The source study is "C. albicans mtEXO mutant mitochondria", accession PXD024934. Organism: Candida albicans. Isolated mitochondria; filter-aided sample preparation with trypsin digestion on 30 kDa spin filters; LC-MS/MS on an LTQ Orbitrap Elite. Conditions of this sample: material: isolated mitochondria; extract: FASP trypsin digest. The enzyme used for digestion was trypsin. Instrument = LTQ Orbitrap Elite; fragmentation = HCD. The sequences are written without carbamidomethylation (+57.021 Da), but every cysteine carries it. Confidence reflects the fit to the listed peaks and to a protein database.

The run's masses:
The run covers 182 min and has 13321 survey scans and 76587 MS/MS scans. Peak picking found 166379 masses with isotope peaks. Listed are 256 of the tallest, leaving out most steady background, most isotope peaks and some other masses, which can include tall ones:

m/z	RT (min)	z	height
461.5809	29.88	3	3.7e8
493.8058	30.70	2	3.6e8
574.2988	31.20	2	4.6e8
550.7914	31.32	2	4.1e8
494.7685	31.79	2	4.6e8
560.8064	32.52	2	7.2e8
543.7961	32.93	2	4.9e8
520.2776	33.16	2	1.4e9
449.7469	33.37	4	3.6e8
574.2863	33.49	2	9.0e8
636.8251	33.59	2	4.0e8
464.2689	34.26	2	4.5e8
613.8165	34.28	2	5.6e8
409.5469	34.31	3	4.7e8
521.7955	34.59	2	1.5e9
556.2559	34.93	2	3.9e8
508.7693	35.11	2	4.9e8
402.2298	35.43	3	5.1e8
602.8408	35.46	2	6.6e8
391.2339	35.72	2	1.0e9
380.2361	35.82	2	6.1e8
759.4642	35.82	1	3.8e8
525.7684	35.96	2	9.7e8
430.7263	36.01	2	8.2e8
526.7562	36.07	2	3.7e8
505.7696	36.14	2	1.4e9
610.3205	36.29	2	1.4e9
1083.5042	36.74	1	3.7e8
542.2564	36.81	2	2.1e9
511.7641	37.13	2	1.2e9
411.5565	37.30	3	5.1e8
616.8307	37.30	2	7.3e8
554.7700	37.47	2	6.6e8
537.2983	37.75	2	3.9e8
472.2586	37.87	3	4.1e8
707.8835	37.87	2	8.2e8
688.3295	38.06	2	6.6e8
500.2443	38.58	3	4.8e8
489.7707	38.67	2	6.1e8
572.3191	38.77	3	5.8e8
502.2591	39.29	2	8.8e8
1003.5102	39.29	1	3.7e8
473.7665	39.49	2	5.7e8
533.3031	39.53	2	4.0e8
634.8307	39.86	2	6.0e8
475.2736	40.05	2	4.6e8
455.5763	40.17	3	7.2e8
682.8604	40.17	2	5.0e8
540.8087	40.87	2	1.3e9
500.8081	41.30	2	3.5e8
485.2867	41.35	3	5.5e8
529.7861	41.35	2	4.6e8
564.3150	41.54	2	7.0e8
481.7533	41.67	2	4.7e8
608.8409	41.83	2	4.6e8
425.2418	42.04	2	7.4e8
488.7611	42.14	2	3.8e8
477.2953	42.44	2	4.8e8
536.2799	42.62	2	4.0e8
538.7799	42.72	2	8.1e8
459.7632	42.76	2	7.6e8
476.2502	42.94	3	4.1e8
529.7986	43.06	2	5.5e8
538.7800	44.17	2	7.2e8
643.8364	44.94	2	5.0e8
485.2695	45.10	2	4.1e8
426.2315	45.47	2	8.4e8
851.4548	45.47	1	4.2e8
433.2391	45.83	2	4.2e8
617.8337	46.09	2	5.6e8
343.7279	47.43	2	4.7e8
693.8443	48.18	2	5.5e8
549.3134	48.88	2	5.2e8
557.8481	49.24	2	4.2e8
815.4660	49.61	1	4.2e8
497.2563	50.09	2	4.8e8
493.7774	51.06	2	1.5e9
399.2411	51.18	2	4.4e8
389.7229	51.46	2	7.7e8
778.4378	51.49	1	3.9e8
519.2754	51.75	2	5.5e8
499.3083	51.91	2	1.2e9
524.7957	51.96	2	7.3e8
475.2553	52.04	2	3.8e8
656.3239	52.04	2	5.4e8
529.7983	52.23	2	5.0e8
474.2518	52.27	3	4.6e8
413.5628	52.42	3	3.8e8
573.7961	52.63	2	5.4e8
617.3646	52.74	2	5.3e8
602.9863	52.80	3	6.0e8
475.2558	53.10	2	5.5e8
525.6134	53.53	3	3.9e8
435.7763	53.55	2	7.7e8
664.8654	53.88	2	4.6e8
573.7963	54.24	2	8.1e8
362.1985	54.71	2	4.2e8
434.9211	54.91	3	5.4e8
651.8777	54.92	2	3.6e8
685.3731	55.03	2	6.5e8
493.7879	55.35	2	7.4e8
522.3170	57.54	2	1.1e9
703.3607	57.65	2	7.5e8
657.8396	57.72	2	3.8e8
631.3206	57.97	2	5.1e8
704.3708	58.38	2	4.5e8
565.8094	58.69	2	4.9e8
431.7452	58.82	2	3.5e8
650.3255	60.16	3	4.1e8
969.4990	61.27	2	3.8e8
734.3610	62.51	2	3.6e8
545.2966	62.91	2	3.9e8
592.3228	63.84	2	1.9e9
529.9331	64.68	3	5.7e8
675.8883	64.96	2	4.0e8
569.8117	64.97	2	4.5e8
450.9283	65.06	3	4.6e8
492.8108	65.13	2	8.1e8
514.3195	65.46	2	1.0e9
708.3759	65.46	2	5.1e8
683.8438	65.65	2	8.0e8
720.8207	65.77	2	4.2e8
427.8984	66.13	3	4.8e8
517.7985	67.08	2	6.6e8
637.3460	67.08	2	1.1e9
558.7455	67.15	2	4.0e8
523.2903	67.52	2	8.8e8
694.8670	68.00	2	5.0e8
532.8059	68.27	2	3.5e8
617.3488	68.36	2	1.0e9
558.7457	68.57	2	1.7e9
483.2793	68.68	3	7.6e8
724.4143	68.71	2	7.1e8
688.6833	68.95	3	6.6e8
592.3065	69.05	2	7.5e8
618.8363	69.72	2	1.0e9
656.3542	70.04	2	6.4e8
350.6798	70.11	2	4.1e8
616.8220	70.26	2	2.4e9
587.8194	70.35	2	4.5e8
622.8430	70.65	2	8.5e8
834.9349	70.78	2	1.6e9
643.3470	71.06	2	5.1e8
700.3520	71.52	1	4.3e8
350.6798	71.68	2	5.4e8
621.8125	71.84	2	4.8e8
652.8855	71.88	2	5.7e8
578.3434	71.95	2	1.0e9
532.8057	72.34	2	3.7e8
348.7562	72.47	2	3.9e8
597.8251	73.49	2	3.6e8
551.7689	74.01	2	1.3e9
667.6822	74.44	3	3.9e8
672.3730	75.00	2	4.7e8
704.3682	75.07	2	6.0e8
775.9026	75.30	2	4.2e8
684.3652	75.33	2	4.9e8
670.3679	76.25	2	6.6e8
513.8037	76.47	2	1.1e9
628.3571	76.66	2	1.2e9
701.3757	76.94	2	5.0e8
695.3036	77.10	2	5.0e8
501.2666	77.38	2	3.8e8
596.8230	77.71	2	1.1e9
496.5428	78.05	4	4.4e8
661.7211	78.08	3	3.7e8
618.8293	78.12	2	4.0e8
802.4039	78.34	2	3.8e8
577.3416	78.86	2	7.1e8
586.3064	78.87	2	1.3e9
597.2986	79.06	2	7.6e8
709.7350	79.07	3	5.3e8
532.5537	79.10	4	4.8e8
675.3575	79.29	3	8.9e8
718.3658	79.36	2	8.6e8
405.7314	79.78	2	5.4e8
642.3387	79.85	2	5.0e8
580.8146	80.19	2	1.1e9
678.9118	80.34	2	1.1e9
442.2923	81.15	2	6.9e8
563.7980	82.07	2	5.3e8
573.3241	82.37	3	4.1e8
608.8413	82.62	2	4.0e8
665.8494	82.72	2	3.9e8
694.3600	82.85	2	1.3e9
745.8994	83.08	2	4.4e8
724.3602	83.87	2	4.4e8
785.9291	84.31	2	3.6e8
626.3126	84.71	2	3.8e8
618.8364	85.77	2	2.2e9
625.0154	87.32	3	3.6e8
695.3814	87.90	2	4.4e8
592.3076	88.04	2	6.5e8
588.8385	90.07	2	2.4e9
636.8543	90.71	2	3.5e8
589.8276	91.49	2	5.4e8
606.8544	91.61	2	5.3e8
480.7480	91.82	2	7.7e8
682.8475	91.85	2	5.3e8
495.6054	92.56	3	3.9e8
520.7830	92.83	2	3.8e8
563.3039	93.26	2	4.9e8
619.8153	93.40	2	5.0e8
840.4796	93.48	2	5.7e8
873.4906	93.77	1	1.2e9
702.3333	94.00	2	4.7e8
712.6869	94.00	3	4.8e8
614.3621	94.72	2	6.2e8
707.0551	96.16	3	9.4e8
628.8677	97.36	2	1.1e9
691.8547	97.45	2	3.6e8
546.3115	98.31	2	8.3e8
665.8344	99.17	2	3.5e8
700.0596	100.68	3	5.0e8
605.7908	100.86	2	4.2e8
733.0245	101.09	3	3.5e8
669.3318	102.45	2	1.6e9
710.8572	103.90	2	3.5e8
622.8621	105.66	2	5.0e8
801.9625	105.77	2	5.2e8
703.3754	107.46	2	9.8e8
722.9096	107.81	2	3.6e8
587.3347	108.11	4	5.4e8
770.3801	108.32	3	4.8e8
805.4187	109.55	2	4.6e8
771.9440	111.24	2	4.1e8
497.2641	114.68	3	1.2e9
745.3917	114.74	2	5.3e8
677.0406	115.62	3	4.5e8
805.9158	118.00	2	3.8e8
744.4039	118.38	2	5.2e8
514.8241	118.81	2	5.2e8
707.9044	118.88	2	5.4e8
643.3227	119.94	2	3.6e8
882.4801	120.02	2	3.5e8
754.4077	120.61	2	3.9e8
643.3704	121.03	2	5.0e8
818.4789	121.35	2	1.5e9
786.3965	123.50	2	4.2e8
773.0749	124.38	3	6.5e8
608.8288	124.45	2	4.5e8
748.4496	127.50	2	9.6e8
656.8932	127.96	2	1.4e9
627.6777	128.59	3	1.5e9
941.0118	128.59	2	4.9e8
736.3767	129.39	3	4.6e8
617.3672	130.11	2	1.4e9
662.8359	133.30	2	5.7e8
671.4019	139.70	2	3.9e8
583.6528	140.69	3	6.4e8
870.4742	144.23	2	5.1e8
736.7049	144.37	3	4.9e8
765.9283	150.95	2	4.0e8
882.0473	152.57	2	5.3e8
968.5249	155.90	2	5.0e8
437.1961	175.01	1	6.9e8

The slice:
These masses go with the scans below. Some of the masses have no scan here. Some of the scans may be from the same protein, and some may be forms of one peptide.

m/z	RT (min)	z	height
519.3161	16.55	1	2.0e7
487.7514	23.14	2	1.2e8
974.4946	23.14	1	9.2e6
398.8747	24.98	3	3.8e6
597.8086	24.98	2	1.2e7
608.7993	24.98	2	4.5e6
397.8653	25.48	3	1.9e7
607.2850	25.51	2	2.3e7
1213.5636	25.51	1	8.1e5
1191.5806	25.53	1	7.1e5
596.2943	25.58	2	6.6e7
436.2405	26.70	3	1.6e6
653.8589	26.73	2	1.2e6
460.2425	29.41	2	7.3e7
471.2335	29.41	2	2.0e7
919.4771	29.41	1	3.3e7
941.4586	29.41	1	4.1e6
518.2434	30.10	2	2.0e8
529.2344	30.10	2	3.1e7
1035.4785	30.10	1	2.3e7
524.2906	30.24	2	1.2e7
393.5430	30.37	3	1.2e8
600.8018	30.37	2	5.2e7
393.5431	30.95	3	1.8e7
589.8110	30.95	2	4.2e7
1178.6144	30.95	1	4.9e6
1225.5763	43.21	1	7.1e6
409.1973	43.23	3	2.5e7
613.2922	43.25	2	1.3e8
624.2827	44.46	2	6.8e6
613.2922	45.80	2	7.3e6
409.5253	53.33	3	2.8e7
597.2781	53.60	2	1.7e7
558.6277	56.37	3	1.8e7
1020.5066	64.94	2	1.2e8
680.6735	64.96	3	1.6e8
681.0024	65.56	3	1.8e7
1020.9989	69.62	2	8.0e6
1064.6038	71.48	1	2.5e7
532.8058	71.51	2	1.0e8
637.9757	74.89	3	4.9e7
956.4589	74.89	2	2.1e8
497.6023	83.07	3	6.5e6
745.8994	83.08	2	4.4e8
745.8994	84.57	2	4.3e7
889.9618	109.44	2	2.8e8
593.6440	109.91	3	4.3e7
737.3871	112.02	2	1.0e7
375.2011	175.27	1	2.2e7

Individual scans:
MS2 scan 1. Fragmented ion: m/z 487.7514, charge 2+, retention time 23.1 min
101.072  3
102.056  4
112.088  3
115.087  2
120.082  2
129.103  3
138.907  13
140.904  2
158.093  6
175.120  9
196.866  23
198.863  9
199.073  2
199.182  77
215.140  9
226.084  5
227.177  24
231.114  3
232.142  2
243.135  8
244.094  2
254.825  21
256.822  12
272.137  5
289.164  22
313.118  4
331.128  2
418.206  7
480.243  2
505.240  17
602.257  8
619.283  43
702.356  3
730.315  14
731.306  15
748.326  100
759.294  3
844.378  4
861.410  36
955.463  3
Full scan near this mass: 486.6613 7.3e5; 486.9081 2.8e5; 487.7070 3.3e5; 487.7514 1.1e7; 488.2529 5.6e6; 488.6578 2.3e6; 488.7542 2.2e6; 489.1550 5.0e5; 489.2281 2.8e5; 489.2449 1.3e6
Peptide: ILENSEGGR
Probability: 99%
Also possible: none
Peak labels: immonium E 102.056, immonium R-NH3 112.088, y1-NH3 158.093, y1 175.120, a2 199.182, internal LE-CO 215.140, internal EN-H2O 226.084, b2 227.177, y2 232.142, internal LE 243.135, internal EN 244.094, y3-NH3 272.137, y3 289.164, internal ENS-H2O 313.118, internal ENS 331.128, y4 418.206, y5 505.240, y6-NH3 602.257, y6 619.283, y7-H2O 730.315, y7-NH3 731.306, y7 748.326, y8-NH3 844.378, y8 861.410

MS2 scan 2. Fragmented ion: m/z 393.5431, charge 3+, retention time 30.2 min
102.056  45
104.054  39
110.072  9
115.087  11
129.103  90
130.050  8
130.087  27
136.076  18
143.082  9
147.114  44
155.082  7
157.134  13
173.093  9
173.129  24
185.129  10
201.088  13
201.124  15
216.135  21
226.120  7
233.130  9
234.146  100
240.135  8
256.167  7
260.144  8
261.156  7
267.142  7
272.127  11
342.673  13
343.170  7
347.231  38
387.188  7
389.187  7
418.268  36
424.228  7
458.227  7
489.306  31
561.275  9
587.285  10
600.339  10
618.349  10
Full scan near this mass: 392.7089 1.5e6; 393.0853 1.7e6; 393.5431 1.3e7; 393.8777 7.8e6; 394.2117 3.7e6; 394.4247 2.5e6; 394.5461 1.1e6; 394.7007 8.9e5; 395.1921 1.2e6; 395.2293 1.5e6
Peptide: MKETAEAALSK
Probability: 99%
Also possible: none
Peak labels: immonium E 102.056, immonium M 104.054, internal AA-CO 115.087, y1-H2O 129.103, y1-NH3 130.087, internal AA 143.082, y1 147.114, internal TA-H2O 155.082, internal AL-CO 157.134, internal TA 173.093, internal AL 185.129, internal AE 201.088, y4-NH3++ 201.124, y2-H2O 216.135, y2 234.146, internal AAL 256.167, b2 260.144, internal AEA 272.127, y3 347.231, b3 389.187, y4 418.268, y5 489.306, b5 561.275, y6-H2O 600.339, y6 618.349

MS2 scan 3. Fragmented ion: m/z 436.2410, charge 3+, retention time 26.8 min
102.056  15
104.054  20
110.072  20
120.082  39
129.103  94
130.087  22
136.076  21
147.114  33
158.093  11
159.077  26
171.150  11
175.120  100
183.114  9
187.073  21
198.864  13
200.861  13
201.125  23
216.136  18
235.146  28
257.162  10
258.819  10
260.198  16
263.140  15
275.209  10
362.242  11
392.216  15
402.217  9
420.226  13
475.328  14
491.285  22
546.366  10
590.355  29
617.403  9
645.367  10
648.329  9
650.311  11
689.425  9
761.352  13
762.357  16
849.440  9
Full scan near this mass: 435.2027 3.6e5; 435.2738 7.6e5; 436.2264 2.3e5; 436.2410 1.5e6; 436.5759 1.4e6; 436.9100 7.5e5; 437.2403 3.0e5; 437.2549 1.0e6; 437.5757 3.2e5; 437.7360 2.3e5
Against scan 2, the neutral mass is about 128.09 Da heavier. Shared peaks include that scan's y1. Moved by the same mass: scan 2's y2 to 362.242 (y3 here), y3 to 475.328 (y4 here), y4 to 546.366 (y5 here), y5 to 617.403 (y6 here).
Peptide: MKETAEAALSKK
Probability: 99%
Also possible: none
Peak labels: immonium E 102.056, immonium M 104.054, y1-H2O 129.103, y1-NH3 130.087, y1 147.114, y2 275.209, y3 362.242, y4 475.328, y5 546.366, y6 617.403, b7 761.352

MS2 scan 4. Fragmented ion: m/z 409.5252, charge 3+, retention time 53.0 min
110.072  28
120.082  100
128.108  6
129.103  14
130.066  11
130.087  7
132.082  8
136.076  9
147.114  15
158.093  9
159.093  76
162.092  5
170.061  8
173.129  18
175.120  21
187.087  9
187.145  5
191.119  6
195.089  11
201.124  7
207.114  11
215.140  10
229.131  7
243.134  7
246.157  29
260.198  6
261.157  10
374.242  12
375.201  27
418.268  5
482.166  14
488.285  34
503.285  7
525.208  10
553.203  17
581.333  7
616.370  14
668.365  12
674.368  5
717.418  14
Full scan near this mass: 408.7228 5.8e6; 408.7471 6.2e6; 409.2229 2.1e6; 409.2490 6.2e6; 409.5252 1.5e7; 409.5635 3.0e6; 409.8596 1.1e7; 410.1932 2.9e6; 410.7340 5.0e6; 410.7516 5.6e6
Peptide: HGN[Deamidated]GDAWLEAR
Probability: 95%
Also possible: none
Peak labels: immonium H 110.072, y1-NH3 158.093, immonium W 159.093, y1 175.120, b2 195.089, internal LE-CO 215.140, y2-NH3 229.131, internal LE 243.134, y2 246.157, y3 375.201, b5 482.166, y4 488.285, a6 525.208, b6 553.203, y5 674.368

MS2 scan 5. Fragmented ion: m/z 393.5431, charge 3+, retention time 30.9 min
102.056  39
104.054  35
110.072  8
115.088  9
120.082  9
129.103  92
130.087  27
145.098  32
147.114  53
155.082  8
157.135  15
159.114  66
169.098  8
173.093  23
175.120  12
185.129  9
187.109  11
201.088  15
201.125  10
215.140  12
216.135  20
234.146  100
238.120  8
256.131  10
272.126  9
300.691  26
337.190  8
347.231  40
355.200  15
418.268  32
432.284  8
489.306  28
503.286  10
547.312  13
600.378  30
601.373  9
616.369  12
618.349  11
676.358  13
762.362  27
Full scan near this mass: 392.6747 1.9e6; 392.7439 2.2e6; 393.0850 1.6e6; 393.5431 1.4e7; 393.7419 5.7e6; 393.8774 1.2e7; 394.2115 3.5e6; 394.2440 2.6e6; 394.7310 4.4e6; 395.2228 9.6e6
Same precursor as scan 2. Shared peaks include that scan's y1, y2, y3, y4, y5 and y6.
Peptide: MKETAEAALSK
Probability: 99%
Also possible: none
Peak labels: immonium E 102.056, immonium M 104.054, y1-H2O 129.103, y1-NH3 130.087, y1 147.114, y4-NH3++ 201.125, y2-H2O 216.135, y2 234.146, internal AEA 272.126, y3 347.231, y4 418.268, y5 489.306, y6 618.349

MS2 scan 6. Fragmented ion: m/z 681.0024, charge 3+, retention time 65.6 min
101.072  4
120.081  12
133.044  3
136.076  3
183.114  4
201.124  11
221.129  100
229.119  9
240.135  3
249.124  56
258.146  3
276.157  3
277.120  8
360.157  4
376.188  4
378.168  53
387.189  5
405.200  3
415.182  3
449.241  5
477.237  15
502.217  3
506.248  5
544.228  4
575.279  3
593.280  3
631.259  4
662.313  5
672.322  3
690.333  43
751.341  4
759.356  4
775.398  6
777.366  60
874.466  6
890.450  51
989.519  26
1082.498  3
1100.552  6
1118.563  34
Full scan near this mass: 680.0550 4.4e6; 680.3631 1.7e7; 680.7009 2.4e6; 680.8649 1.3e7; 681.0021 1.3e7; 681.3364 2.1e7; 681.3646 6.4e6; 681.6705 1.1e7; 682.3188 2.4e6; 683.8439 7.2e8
Peptide: no confident match

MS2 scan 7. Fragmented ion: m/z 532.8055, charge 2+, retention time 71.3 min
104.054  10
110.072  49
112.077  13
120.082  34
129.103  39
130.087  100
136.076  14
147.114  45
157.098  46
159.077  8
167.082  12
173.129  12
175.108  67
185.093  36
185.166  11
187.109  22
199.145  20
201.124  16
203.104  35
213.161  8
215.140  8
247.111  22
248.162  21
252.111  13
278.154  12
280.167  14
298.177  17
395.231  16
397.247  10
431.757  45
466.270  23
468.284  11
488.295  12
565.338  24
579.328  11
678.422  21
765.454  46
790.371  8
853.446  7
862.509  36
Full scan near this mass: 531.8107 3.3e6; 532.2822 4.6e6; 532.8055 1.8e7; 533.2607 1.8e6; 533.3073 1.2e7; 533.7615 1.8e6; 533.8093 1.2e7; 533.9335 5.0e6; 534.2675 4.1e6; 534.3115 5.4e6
Peptide: TTPSIVAFTK
Probability: 99%
Also possible: none
Peak labels: immonium F 120.082, y1-H2O 129.103, y1-NH3 130.087, y1 147.114, internal SI-CO 173.129, a2 175.108, b2-H2O 185.093, internal IV-CO 185.166, internal SI 201.124, b2 203.104, internal IV 213.161, y2 248.162, internal PSI-H2O 280.167, internal PSI 298.177, y3 395.231, internal PSIV 397.247, y8++ 431.757, y4 466.270, internal PSIVA 468.284, y5 565.338, y6 678.422, y7 765.454, y8 862.509

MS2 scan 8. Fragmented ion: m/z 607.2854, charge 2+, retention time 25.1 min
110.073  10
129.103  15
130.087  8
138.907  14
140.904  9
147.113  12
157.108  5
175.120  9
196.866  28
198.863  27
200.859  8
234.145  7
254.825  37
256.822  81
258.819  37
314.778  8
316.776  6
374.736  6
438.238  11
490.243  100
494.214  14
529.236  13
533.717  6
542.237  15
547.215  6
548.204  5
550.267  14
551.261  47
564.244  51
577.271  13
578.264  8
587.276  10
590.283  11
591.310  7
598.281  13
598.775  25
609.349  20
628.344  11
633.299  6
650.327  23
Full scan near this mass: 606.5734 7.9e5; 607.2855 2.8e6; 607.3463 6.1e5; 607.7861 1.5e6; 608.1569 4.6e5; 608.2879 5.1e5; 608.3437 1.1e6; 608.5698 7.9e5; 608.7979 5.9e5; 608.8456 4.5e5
Peptide: RYEDPEVQR with a sodium ion in place of a proton (+21.982 Da); the site is not settled
Probability: 30%
Also possible: none
Peak labels: y1-H2O 157.108, y1 175.120, y8++ 529.236, b4-NH3 547.215, b4 564.244, precursor-H2O++ 598.281, precursor-NH3++ 598.775, y5-NH3 633.299, y5 650.327

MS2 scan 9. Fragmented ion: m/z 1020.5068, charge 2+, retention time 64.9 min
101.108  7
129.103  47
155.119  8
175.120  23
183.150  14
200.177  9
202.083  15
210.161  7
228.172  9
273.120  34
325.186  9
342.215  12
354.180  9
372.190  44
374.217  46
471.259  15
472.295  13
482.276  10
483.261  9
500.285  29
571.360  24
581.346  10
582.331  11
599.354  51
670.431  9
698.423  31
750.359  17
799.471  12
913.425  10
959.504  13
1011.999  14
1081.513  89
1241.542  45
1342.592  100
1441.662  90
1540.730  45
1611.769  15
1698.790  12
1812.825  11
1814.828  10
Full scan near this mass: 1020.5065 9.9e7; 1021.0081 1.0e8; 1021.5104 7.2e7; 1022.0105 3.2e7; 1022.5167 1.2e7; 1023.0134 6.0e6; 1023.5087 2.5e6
Peptide: KVNSAVVTCPAYFNDAQR
Probability: 99%
Also possible: none
Peak labels: a1 101.108, y1 175.120, a2 200.177, internal NS 202.083, b2-H2O 210.161, b2 228.172, internal NSA 273.120, b3-NH3 325.186, b3 342.215, internal VNSA 372.190, y3 374.217, b5-H2O 482.276, b5-NH3 483.261, b5 500.285, a6 571.360, b6-H2O 581.346, b6-NH3 582.331, b6 599.354, a7 670.431, b7 698.423, y6 750.359, b8 799.471, y7 913.425, b9 959.504, precursor-NH3++ 1011.999, y9 1081.513, y10 1241.542, y11 1342.592, y12 1441.662, y13 1540.730, y14 1611.769, y15 1698.790

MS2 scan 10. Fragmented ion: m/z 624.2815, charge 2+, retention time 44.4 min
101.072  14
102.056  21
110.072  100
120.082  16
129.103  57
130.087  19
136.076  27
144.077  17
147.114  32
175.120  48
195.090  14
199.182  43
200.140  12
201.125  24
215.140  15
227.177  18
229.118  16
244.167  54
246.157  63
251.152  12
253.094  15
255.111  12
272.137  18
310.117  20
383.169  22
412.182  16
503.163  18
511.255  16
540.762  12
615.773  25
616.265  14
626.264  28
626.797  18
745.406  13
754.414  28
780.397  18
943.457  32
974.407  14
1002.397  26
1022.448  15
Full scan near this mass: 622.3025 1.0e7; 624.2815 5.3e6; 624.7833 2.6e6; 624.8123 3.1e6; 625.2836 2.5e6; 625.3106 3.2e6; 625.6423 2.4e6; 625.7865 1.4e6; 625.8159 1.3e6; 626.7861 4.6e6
Peptide: HGNGDAWLEAR and a sodium ion in place of a proton (+21.982 Da), position not fixed by the fragments
Probability: 40%
Also possible: none
Peak labels: immonium E 102.056, immonium H 110.072, y1 175.120, b2 195.090, y2 246.157, b5 503.163, precursor-NH3++ 615.773, y6 745.406, b9 1002.397

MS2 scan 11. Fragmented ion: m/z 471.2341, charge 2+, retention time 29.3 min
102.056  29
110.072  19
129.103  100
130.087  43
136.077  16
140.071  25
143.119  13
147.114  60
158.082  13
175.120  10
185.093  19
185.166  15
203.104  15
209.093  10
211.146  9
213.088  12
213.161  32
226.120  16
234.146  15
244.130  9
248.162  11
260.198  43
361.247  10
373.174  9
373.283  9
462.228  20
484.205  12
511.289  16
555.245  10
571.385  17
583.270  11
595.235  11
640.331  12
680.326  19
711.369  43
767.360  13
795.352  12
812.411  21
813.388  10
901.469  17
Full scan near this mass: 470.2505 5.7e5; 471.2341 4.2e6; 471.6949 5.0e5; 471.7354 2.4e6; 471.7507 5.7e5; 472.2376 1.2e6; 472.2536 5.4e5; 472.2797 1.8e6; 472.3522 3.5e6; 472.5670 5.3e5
Peptide: ETAEAALSK with a sodium ion in place of a proton (+21.982 Da) (unlocalised)
Probability: 90%
Also possible: none
Peak labels: a1 102.056, y1-H2O 129.103, y1-NH3 130.087, y1 147.114, a2 203.104, b2-H2O 213.088, y2 234.146, precursor-H2O++ 462.228, b6 595.235, y6 640.331, y7 711.369, a8 767.360, b8 795.352, y8 812.411

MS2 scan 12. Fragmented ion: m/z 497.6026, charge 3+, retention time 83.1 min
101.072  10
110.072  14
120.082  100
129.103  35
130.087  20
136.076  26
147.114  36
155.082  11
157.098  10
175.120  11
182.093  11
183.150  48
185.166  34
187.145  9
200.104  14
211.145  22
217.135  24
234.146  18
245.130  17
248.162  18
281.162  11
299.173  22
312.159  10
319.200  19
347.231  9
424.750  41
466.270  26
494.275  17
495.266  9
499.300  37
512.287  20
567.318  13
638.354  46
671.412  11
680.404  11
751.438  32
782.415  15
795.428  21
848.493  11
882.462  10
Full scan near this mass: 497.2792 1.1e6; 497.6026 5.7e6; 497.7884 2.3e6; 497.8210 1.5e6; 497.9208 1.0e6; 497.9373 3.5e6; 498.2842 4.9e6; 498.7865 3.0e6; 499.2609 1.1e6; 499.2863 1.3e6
Peptide: QAVVNPSDTLFATK
Probability: 98%
Also possible: none
Peak labels: a1 101.072, immonium F 120.082, y1-H2O 129.103, y1-NH3 130.087, y1 147.114, b2-H2O 182.093, b2 200.104, y2 248.162, b3-H2O 281.162, b3 299.173, y3 319.200, y4 466.270, b5-H2O 494.275, b5 512.287, y6 680.404, y7 795.428, y8 882.462
Likely interfering peptide: FPIAGYLSK (2+), giving y2 234.146, b2 245.130, y3 347.231, y5 567.318, y6 638.354, y7 751.438, y8 848.493

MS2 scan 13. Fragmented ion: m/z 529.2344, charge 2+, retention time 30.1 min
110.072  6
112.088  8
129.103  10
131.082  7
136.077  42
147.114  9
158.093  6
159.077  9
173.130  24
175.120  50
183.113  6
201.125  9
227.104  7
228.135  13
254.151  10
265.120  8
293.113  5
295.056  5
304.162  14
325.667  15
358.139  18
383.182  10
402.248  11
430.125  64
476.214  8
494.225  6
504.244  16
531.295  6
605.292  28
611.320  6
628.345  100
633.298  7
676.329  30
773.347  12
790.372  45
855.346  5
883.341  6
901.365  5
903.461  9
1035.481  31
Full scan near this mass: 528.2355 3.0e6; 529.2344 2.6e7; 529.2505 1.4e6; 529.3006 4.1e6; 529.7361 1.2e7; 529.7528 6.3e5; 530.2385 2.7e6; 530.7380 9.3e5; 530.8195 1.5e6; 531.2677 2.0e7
Peptide: no reliable match

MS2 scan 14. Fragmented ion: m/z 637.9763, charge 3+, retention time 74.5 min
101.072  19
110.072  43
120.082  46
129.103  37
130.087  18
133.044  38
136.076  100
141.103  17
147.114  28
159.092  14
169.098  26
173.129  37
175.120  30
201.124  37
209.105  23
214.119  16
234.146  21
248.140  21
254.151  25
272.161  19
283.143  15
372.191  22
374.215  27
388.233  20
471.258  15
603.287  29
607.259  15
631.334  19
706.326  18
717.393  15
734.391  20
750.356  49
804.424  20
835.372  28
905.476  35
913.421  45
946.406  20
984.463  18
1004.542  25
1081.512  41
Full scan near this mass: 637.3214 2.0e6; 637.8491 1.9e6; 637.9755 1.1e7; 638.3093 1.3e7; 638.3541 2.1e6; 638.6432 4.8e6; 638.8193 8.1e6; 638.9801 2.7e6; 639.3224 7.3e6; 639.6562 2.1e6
Against scan 9, this peptide measures about 128.09 Da lighter. The peaks in common include that scan's y1, y3, y6, y7 and y9. Shifted by that mass: that scan's b3 to 214.119 (b2 here), b5 to 372.191 (b4 here), b6 to 471.258 (b5 here).
Peptide: VNSAVVTCPAYFNDAQR
Probability: 99%
Also possible: none
Peak labels: immonium Q 101.072, immonium F 120.082, immonium C(cam) 133.044, immonium Y 136.076, internal PA-CO 141.103, internal PA 169.098, internal VT-CO 173.129, y1 175.120, internal VT 201.124, b2 214.119, b3-H2O 283.143, b4 372.191, y3 374.215, b5 471.258, y5 603.287, y6 750.356, y7 913.421, y8 984.463, y9 1081.512

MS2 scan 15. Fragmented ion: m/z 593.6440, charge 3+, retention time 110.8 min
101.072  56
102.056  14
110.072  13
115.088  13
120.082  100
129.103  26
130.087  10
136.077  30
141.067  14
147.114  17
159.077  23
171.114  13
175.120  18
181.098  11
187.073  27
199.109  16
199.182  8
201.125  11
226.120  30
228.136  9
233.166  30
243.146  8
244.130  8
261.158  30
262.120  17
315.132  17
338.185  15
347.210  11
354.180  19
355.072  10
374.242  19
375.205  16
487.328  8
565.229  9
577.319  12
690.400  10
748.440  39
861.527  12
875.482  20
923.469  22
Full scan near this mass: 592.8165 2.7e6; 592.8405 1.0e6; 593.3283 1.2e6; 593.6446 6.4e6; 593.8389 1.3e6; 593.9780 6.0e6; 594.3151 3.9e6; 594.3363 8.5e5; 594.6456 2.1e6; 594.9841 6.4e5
Peptide: GEQYSPQQIGGFILNK
Probability: 99%
Also possible: none
Peak labels: immonium Q 101.072, immonium E 102.056, immonium F 120.082, y1-H2O 129.103, y1-NH3 130.087, immonium Y 136.077, y1 147.114, a2 159.077, internal IG 171.114, b2 187.073, internal PQ 226.120, internal LN 228.136, y2-H2O 243.146, y2-NH3 244.130, y2 261.158, internal GGF 262.120, b3 315.132, internal PQQ 354.180, y3 374.242, internal IGGF 375.205, y4 487.328, b5 565.229, y7 748.440, y8 861.527

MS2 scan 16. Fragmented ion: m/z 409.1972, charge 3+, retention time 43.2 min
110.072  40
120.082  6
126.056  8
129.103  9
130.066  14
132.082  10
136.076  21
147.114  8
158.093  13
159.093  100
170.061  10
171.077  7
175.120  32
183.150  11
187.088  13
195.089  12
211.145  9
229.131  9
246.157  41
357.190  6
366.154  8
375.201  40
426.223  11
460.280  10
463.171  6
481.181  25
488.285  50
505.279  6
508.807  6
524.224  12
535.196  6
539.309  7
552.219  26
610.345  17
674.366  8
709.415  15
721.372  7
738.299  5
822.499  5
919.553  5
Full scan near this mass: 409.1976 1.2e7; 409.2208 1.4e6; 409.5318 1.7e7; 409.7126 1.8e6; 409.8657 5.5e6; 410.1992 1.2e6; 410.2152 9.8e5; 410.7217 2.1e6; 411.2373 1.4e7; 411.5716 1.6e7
Relative to scan 4, the neutral mass is about 0.98 Da lighter. The peaks in common include that scan's b2, y1, y2, y3, y4 and y5. Moved by the same mass: that scan's b5 to 481.181, b6 to 552.219.
Peptide: HGNGDAWLEAR
Probability: 99%
Also possible: none
Peak labels: immonium H 110.072, y1-NH3 158.093, immonium W 159.093, y1 175.120, b2 195.089, y2-NH3 229.131, y2 246.157, y3-H2O 357.190, b4 366.154, y3 375.201, b5-H2O 463.171, b5 481.181, y4 488.285, a6 524.224, b6-NH3 535.196, b6 552.219, y5 674.366, b7 738.299

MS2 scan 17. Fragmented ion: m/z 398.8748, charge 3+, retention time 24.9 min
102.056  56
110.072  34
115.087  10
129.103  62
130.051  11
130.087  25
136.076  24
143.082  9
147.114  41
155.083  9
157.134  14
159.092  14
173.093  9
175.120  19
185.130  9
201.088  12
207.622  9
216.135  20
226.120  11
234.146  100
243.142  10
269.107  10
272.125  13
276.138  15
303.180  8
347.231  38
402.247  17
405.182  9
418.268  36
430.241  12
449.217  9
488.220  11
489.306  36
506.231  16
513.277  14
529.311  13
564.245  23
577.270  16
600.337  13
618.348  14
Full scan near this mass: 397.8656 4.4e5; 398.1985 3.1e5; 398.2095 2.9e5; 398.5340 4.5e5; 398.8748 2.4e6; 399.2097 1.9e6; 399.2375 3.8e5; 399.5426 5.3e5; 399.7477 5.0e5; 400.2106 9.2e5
Relative to scan 2, this peptide measures about 16.00 Da heavier. Shared peaks include that scan's y1, y2, y3, y4, y5 and y6. Shifted by that mass: scan 2's b2 to 276.138, b3 to 405.182, b5 to 577.270.
Peptide: M[Oxidation]KETAEAALSK
Probability: 99%
Also possible: none
Peak labels: immonium E 102.056, internal AA-CO 115.087, y1-H2O 129.103, y1-NH3 130.087, internal AA 143.082, y1 147.114, internal TA-H2O 155.083, internal AL-CO 157.134, internal TA 173.093, internal AL 185.130, internal AE 201.088, y2-H2O 216.135, y2 234.146, internal AEA 272.125, b2 276.138, y3 347.231, b3 405.182, y4 418.268, b4-H2O 488.220, y5 489.306, b4 506.231, b5 577.270, y6-H2O 600.337, y6 618.348

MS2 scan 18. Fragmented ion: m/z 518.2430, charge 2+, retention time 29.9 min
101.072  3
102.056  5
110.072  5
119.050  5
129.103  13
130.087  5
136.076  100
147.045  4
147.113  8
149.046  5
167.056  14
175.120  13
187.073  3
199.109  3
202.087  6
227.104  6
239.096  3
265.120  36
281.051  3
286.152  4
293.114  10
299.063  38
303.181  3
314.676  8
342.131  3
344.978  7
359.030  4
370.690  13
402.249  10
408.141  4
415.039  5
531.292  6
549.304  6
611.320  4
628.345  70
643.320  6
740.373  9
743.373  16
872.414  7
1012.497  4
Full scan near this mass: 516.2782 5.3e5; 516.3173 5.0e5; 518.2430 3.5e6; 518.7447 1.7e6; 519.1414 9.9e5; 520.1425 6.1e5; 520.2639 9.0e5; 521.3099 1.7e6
Peptide: YEDPEVQR
Probability: 99%
Also possible: none
Peak labels: immonium Q 101.072, immonium E 102.056, immonium Y 136.076, y1 175.120, internal PE-CO 199.109, internal PE 227.104, a2 265.120, y2-NH3 286.152, b2 293.114, y2 303.181, y5++ 314.676, internal EDP 342.131, y3 402.249, b3 408.141, y4 531.292, y5-NH3 611.320, y5 628.345, y6 743.373, y7 872.414

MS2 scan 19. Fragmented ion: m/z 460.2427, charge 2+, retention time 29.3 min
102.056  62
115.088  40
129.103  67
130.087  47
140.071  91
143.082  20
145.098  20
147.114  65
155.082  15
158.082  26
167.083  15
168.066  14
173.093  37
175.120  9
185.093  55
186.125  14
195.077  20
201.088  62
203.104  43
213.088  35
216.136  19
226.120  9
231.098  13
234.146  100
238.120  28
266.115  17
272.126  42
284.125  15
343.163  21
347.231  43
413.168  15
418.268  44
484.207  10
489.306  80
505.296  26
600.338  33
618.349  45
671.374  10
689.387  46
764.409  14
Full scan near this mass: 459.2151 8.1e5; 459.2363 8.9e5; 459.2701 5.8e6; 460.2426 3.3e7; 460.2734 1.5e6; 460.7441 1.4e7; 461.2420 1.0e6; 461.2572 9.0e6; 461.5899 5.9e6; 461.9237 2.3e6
Compared with scan 11, the neutral mass is about 21.98 Da lighter. Recurring here: scan 11's y1 and y2. Moved by the same mass: scan 11's y6 to 618.349, y7 to 689.387.
Peptide: ETAEAALSK
Probability: 99%
Also possible: none
Peak labels: a1 102.056, internal AA-CO 115.088, y1-H2O 129.103, y1-NH3 130.087, internal AA 143.082, internal TA-CO 145.098, y1 147.114, internal TA-H2O 155.082, internal TA 173.093, internal AE 201.088, a2 203.104, b2-H2O 213.088, y2-H2O 216.136, b2 231.098, y2 234.146, internal AEA 272.126, b3-H2O 284.125, internal AEAA 343.163, y3 347.231, b4-H2O 413.168, y4 418.268, b5-H2O 484.207, y5 489.306, y6-H2O 600.338, y6 618.349, y7-H2O 671.374, y7 689.387

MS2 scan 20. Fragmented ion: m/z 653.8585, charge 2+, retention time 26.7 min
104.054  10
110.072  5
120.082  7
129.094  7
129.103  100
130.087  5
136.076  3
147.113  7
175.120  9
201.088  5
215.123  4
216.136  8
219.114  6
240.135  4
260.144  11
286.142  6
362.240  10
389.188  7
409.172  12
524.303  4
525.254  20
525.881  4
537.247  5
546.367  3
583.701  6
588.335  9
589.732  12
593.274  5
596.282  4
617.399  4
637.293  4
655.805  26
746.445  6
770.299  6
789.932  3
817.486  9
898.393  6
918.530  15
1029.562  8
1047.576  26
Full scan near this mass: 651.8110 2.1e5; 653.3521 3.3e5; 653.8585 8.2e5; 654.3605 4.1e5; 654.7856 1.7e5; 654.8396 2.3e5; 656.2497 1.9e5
The same neutral mass as scan 3, at another charge and at about the same time. Recurring here: scan 3's y1, y3, y5 and y6.
Peptide: MKETAEAALSKK
Probability: 99%
Also possible: none
Peak labels: immonium M 104.054, y1-H2O 129.103, y1-NH3 130.087, y1 147.113, b2 260.144, y3 362.240, b3 389.188, y5 546.367, y11++ 588.335, y6 617.399, y7 746.445, y8 817.486, y9 918.530, y10-H2O 1029.562, y10 1047.576

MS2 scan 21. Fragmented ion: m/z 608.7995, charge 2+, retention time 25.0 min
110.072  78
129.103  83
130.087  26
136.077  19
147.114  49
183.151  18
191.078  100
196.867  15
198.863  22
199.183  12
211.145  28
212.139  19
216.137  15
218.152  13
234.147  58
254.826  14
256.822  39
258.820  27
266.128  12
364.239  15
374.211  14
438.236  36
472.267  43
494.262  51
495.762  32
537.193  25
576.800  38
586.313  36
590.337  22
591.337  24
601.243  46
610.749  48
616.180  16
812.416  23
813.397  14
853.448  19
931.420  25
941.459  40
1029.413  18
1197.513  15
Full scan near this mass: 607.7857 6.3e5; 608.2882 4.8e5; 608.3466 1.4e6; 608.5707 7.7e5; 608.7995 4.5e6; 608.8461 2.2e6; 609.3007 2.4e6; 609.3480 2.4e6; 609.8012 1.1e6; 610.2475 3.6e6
Peptide: M[Oxidation]KETAEAALSK with a sodium ion in place of a proton (+21.982 Da); the site is not settled
Probability: 40%
Also possible: none
Peak labels: y1-H2O 129.103, y1-NH3 130.087, y1 147.114, b2-CH4SO 212.139, y2-H2O 216.137, y2 234.147, y5-NH3 472.267, precursor-CH4SO++ 576.800, y8 812.416, y9 941.459

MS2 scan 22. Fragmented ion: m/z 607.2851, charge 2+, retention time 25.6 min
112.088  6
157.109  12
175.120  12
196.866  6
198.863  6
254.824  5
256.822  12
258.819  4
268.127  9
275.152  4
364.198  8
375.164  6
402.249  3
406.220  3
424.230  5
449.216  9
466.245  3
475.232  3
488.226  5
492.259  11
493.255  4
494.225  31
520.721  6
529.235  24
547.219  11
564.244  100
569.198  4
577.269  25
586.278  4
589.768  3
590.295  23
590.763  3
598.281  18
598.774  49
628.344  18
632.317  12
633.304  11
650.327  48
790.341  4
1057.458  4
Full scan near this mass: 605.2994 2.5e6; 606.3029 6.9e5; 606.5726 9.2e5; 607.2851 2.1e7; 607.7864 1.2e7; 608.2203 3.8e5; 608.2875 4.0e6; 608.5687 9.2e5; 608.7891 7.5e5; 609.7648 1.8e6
Peptide: RYEDPEVQR plus a sodium ion in place of a proton (+21.982 Da), site not determined
Probability: 90%
Also possible: none
Peak labels: immonium R-NH3 112.088, y1-H2O 157.109, y1 175.120, y3 402.249, b3 449.216, y8-NH3++ 520.721, y8++ 529.235, b4-NH3 547.219, b4 564.244, precursor-H2O++ 598.281, precursor-NH3++ 598.774, y5-H2O 632.317, y5-NH3 633.304, y5 650.327, y8 1057.458

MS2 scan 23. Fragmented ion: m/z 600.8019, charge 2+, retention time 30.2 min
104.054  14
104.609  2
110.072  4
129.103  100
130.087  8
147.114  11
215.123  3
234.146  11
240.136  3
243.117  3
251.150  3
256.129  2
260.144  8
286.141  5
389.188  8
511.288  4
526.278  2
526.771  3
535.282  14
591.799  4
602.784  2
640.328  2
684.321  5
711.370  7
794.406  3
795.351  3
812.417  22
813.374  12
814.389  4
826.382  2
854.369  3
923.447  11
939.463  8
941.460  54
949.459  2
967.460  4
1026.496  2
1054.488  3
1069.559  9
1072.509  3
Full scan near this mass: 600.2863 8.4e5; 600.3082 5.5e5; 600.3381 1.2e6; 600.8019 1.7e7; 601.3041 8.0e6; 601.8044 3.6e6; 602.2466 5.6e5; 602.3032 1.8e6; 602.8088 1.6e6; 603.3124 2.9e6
Against scan 2, the neutral mass is about 21.98 Da heavier. Shared peaks include scan 2's b2, b3, y1 and y2. Moved by the same mass: that scan's y6 to 640.328.
Peptide: MKETAEAALSK plus a sodium ion in place of a proton (+21.982 Da), site not determined
Probability: 90%
Also possible: none
Peak labels: immonium M 104.054, y1-H2O 129.103, y1-NH3 130.087, y1 147.114, y2 234.146, b2-NH3 243.117, b2 260.144, b3 389.188, y10-H2O++ 526.278, y10-NH3++ 526.771, y10++ 535.282, precursor-H2O++ 591.799, y6 640.328, y7 711.370, y8-H2O 794.406, y8 812.417, a8 826.382, b8 854.369, y9-H2O 923.447, a9 939.463, y9 941.460, b9 967.460, a10 1026.496, b10 1054.488, y10 1069.559

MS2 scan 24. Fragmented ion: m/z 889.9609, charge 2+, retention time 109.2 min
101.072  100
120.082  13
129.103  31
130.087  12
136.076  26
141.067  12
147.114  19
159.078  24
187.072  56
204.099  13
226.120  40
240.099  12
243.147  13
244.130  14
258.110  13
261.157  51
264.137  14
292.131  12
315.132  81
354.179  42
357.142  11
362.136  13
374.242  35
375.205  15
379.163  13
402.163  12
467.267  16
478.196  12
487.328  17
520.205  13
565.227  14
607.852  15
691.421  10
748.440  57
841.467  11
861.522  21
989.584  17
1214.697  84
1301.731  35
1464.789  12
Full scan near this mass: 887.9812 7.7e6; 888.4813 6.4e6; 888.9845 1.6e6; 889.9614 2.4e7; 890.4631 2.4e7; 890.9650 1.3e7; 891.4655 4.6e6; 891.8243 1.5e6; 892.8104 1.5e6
Same neutral mass as scan 15, in a different charge state, but 2 min earlier. Shared peaks include that scan's b3, b5, y1, y2, y3, y4, y7 and y8.
Peptide: GEQYSPQQIGGFILNK
Probability: 99%
Also possible: none
Peak labels: immonium Q 101.072, immonium F 120.082, y1-H2O 129.103, y1-NH3 130.087, immonium Y 136.076, y1 147.114, a2 159.078, b2 187.072, internal PQ 226.120, internal EQ-H2O 240.099, y2-H2O 243.147, y2-NH3 244.130, internal EQ 258.110, y2 261.157, internal QY-CO 264.137, internal QY 292.131, b3 315.132, internal PQQ 354.179, y3 374.242, internal IGGF 375.205, internal QYS 379.163, internal PQQI 467.267, b4 478.196, y4 487.328, b5 565.227, y11++ 607.852, y6 691.421, y7 748.440, y8 861.522, y9 989.584, y11 1214.697, y12 1301.731, y13 1464.789

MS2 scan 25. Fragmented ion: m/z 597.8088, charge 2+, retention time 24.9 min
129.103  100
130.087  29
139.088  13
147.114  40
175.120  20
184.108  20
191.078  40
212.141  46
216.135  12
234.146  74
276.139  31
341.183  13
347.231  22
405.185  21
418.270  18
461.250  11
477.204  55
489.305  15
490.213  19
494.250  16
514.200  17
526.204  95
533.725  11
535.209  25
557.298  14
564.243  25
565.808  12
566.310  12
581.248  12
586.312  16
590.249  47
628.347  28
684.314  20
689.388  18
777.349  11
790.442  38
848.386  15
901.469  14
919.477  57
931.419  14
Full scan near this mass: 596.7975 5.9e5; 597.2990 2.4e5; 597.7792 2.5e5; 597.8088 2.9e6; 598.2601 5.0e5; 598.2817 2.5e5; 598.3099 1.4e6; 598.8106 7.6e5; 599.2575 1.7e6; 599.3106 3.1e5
The same neutral mass as scan 17, at another charge and at about the same time. Recurring here: scan 17's b2, b3, y1, y2, y3, y4 and y5.
Peptide: M[Oxidation]KETAEAALSK
Probability: 99%
Also possible: none
Peak labels: y1-H2O 129.103, y1-NH3 130.087, y1 147.114, b2-CH4SO 212.141, y2-H2O 216.135, y2 234.146, b2 276.139, b3-CH4SO 341.183, y3 347.231, b3 405.185, y4 418.270, y5 489.305, precursor-CH4SO++ 565.808, precursor-CH4SO++ 13C 566.310, y7 689.388, b7 777.349, y8 790.442, b8 848.386, y9-H2O 901.469, y9 919.477

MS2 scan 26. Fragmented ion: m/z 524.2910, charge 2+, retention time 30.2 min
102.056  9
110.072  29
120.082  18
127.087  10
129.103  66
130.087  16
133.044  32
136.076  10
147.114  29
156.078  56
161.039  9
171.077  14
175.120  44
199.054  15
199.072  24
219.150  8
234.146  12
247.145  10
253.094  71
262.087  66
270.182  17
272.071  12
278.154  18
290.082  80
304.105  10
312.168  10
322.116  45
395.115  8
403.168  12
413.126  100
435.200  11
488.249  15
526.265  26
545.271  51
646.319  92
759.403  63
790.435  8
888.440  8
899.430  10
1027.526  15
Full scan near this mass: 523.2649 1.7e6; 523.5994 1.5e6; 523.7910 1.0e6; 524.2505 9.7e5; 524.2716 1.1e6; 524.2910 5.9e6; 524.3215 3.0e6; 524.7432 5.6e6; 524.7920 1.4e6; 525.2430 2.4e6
Against scan 25, this peptide measures about 147.04 Da lighter. Recurring here: scan 25's y1, y2 and y8.
Peptide: KETAEAALSK
Probability: 70%
Also possible: none
Peak labels: immonium E 102.056, y1-H2O 129.103, y1-NH3 130.087, y1 147.114, y2 234.146, y8 790.435

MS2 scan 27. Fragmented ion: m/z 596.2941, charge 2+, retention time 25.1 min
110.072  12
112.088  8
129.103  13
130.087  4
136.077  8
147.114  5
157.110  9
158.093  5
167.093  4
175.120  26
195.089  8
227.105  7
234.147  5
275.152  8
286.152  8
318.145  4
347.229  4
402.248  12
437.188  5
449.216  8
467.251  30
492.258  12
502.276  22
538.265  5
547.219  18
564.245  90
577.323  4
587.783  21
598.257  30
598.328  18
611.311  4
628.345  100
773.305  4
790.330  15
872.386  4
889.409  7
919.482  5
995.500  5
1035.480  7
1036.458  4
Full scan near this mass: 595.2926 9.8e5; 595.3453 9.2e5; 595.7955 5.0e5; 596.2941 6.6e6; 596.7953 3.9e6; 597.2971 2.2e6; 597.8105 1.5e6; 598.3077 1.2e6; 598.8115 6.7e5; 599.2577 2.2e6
Compared with scan 22, this peptide measures about 21.98 Da lighter. Shared peaks include that scan's b3, b4, y1 and y3. Moved by the same mass: that scan's y5 to 628.345, y8 to 1035.480.
Peptide: RYEDPEVQR
Probability: 99%
Also possible: none
Peak labels: immonium R-NH3 112.088, immonium Y 136.077, y1-H2O 157.110, y1-NH3 158.093, y1 175.120, internal PE 227.105, y2-NH3 286.152, y3 402.248, b3 449.216, b4-NH3 547.219, b4 564.245, precursor-NH3++ 587.783, y5 628.345, b7-NH3 872.386, b7 889.409, y8 1035.480

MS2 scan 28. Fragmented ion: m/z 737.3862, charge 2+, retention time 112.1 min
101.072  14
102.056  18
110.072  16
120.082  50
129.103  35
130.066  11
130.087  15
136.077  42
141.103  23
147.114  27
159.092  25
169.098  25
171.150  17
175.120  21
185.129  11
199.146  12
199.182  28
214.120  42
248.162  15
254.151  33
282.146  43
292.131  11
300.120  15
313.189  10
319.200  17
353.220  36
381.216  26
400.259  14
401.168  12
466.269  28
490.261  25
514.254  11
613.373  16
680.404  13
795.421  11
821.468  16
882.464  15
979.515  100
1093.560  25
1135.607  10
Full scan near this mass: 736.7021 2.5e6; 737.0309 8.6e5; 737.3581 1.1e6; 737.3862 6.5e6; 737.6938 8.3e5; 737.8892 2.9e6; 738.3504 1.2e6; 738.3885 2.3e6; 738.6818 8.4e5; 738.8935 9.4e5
Relative to scan 12, this peptide measures about 17.03 Da lighter. Shared peaks include that scan's y1, y2, y3, y4, y6 and y8. Moved by the same mass: that scan's b3 to 282.146.
Peptide: [Gln->pyro-Glu]-QAVVNPSDTLFATK
Probability: 99%
Also possible: none
Peak labels: immonium Q 101.072, immonium F 120.082, y1-H2O 129.103, y1-NH3 130.087, y1 147.114, internal VV-CO 171.150, internal VV 199.146, internal VN 214.120, y2 248.162, a3 254.151, b3 282.146, internal PSD 300.120, internal VVN 313.189, y3 319.200, a4 353.220, b4 381.216, internal PSDT 401.168, y4 466.269, y9++ 490.261, internal PSDTL 514.254, y6 680.404, y8 882.464, y9 979.515, y10 1093.560

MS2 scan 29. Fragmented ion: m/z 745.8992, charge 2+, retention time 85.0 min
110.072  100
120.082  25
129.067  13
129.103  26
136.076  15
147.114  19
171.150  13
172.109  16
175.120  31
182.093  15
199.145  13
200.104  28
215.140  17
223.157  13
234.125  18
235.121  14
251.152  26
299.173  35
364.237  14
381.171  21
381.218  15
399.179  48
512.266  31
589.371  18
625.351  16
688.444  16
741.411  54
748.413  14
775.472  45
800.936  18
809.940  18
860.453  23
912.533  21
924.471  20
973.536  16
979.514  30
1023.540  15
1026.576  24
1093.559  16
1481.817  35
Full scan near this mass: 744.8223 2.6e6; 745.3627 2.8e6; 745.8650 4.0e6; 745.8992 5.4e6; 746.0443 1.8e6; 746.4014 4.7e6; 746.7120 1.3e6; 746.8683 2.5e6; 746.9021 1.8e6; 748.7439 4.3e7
The same neutral mass as scan 12, at another charge, but 2 min later. Recurring here: that scan's b2, b3 and y1.
Peptide: QAVVNPSDTLFATK
Probability: 90%
Also possible: none
Peak labels: immonium F 120.082, y1-H2O 129.103, y1 147.114, a2 172.109, b2-H2O 182.093, b2 200.104, b3 299.173, b4-NH3 381.218, y9 979.514, y10 1093.559

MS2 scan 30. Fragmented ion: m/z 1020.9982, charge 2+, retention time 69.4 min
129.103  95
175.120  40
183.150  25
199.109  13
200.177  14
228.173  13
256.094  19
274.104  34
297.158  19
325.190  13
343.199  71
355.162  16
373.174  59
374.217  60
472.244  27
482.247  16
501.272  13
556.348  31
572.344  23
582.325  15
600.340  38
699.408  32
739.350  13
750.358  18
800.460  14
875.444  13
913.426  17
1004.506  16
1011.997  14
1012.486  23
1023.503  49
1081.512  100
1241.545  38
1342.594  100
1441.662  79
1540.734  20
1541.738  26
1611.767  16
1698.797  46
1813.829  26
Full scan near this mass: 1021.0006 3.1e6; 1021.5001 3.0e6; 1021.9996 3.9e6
Relative to scan 9, the neutral mass is about 0.98 Da heavier. The peaks in common include that scan's y7, y9, y10, y11, y12, y13, y14 and y15. Moved by the same mass: that scan's b3 to 343.199, b5 to 501.272, b6 to 600.340, b7 to 699.408, b8 to 800.460.
Peptide: KVN[Deamidated]SAVVTCPAYFNDAQR
Probability: 99%
Also possible: none
Peak labels: y1 175.120, a2 200.177, b2 228.173, internal N[Deamidated]SA-H2O 256.094, internal N[Deamidated]SA 274.104, b3-H2O 325.190, b3 343.199, internal VN[Deamidated]SA 373.174, y3 374.217, b5 501.272, a6 572.344, b6-H2O 582.325, b6 600.340, b7 699.408, y6 750.358, b8 800.460, y7 913.426, precursor-H2O++ 1011.997, precursor-NH3++ 1012.486, y9 1081.512, y10 1241.545, y11 1342.594, y12 1441.662, y13 1540.734, y13 13C 1541.738, y14 1611.767, y15 1698.797, y16 1813.829

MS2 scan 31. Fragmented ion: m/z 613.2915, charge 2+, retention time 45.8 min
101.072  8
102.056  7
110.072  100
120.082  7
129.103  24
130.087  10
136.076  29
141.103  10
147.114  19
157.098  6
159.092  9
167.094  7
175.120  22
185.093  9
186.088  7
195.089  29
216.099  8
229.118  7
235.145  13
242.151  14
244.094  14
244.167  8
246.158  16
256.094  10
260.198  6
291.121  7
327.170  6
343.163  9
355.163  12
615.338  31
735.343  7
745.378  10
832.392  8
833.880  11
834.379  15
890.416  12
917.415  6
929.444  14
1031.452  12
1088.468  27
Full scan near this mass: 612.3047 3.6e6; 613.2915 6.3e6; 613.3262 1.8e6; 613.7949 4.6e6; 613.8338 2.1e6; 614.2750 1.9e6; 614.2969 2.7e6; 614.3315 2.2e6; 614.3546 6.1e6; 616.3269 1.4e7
The same neutral mass as scan 16, in a different charge state, but 3 min later. The peaks in common include that scan's b2, y1 and y2.
Peptide: HGNGDAWLEAR
Probability: 90%
Also possible: none
Peak labels: immonium E 102.056, immonium H 110.072, immonium W 159.092, a2 167.094, y1 175.120, b2 195.089, internal GDA 244.094, y2 246.158, b3-H2O 291.121

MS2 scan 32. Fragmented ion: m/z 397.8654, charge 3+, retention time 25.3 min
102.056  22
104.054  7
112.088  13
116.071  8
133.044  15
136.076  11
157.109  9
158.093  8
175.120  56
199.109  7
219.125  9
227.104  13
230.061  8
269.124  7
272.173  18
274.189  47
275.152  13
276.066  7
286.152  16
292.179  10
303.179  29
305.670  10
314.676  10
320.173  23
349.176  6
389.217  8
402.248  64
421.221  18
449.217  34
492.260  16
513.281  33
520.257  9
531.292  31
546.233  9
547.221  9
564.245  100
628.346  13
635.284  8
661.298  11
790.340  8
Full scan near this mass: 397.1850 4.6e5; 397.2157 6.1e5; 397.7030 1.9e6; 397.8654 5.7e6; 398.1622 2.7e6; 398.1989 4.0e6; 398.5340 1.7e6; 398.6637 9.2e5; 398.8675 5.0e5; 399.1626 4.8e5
Same neutral mass as scan 27, at another charge and at about the same time. Shared peaks include that scan's b3, b4, y1, y3 and y5.
Peptide: RYEDPEVQR
Probability: 99%
Also possible: none
Peak labels: immonium E 102.056, immonium R-NH3 112.088, immonium Y 136.076, y1-H2O 157.109, y1-NH3 158.093, y1 175.120, internal PE-CO 199.109, internal PE 227.104, y2-NH3 286.152, a2 292.179, y2 303.179, y5-H2O++ 305.670, y5++ 314.676, b2 320.173, y3 402.248, a3 421.221, b3 449.217, y4-H2O 513.281, y4 531.292, b4-H2O 546.233, b4-NH3 547.221, b4 564.245, y5 628.346, b5 661.298, b6 790.340

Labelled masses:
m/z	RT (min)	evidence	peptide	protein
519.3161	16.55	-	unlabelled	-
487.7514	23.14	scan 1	ILENSEGGR	SSC1
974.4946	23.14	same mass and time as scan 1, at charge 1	ILENSEGGR	SSC1
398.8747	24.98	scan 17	M[Oxidation]KETAEAALSK	SSC1
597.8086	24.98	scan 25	M[Oxidation]KETAEAALSK	SSC1
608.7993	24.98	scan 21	M[Oxidation]KETAEAALSK + a sodium ion in place of a proton (+21.982 Da) (site open) (only a guess)	SSC1, if the peptide is right
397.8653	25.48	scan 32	RYEDPEVQR	SSC1
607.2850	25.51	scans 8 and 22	RYEDPEVQR and a sodium ion in place of a proton (+21.982 Da), position not fixed by the fragments	SSC1
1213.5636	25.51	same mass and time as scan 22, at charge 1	RYEDPEVQR and a sodium ion in place of a proton (+21.982 Da), position not fixed by the fragments	SSC1
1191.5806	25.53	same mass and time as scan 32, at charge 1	RYEDPEVQR	SSC1
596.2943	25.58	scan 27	RYEDPEVQR	SSC1
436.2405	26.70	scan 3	MKETAEAALSKK	SSC1
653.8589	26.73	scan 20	MKETAEAALSKK	SSC1
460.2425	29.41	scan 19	ETAEAALSK	SSC1
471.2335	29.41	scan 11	ETAEAALSK + a sodium ion in place of a proton (+21.982 Da) (site open)	SSC1
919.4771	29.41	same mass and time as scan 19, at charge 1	ETAEAALSK	SSC1
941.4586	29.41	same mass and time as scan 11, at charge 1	ETAEAALSK + a sodium ion in place of a proton (+21.982 Da) (site open)	SSC1
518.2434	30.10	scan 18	YEDPEVQR	SSC1
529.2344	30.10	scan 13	unlabelled	-
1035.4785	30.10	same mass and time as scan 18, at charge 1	YEDPEVQR	SSC1
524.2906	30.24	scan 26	KETAEAALSK (uncertain)	SSC1, if the peptide is right
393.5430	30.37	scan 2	MKETAEAALSK	SSC1
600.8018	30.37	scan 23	MKETAEAALSK plus a sodium ion in place of a proton (+21.982 Da), site not determined	SSC1
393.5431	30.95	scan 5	MKETAEAALSK	SSC1
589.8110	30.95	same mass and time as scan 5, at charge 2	MKETAEAALSK	SSC1
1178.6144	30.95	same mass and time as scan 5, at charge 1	MKETAEAALSK	SSC1
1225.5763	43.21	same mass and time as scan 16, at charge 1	HGNGDAWLEAR	SSC1
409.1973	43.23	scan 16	HGNGDAWLEAR	SSC1
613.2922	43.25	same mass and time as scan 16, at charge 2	HGNGDAWLEAR	SSC1
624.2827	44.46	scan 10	HGNGDAWLEAR with a sodium ion in place of a proton (+21.982 Da); the site is not settled (only a guess)	SSC1, if the peptide is right
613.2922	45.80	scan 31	HGNGDAWLEAR	SSC1
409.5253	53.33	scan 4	HGN[Deamidated]GDAWLEAR	SSC1
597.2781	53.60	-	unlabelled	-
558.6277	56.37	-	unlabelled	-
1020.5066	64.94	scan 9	KVNSAVVTCPAYFNDAQR	SSC1
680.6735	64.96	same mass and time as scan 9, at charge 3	KVNSAVVTCPAYFNDAQR	SSC1
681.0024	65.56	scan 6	unlabelled	-
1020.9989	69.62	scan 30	KVN[Deamidated]SAVVTCPAYFNDAQR	SSC1
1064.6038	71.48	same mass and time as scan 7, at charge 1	TTPSIVAFTK	SSC1
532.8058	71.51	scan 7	TTPSIVAFTK	SSC1
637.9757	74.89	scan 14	VNSAVVTCPAYFNDAQR	SSC1
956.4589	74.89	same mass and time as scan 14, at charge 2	VNSAVVTCPAYFNDAQR	SSC1
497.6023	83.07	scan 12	QAVVNPSDTLFATK	SSC1
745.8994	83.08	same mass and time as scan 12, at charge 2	QAVVNPSDTLFATK	SSC1
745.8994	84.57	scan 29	QAVVNPSDTLFATK	SSC1
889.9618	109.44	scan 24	GEQYSPQQIGGFILNK	SSC1
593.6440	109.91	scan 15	GEQYSPQQIGGFILNK	SSC1
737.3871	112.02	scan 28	[Gln->pyro-Glu]-QAVVNPSDTLFATK	SSC1
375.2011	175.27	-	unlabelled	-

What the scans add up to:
- Scans 1, 2, 3, 4, 5, 7, 9, 11, 12, 14, 15, 16, 17, 18, 19, 20, 22, 23, 24, 25, 27, 28, 29, 30, 31 and 32: 12 peptides of Heat shock protein SSC1, mitochondrial (SSC1, P83784). These scans cover residues 55-73, 86-99, 105-113 and 125-180 of its 648 residues. Scans 8, 10, 21 and 26 may belong here too.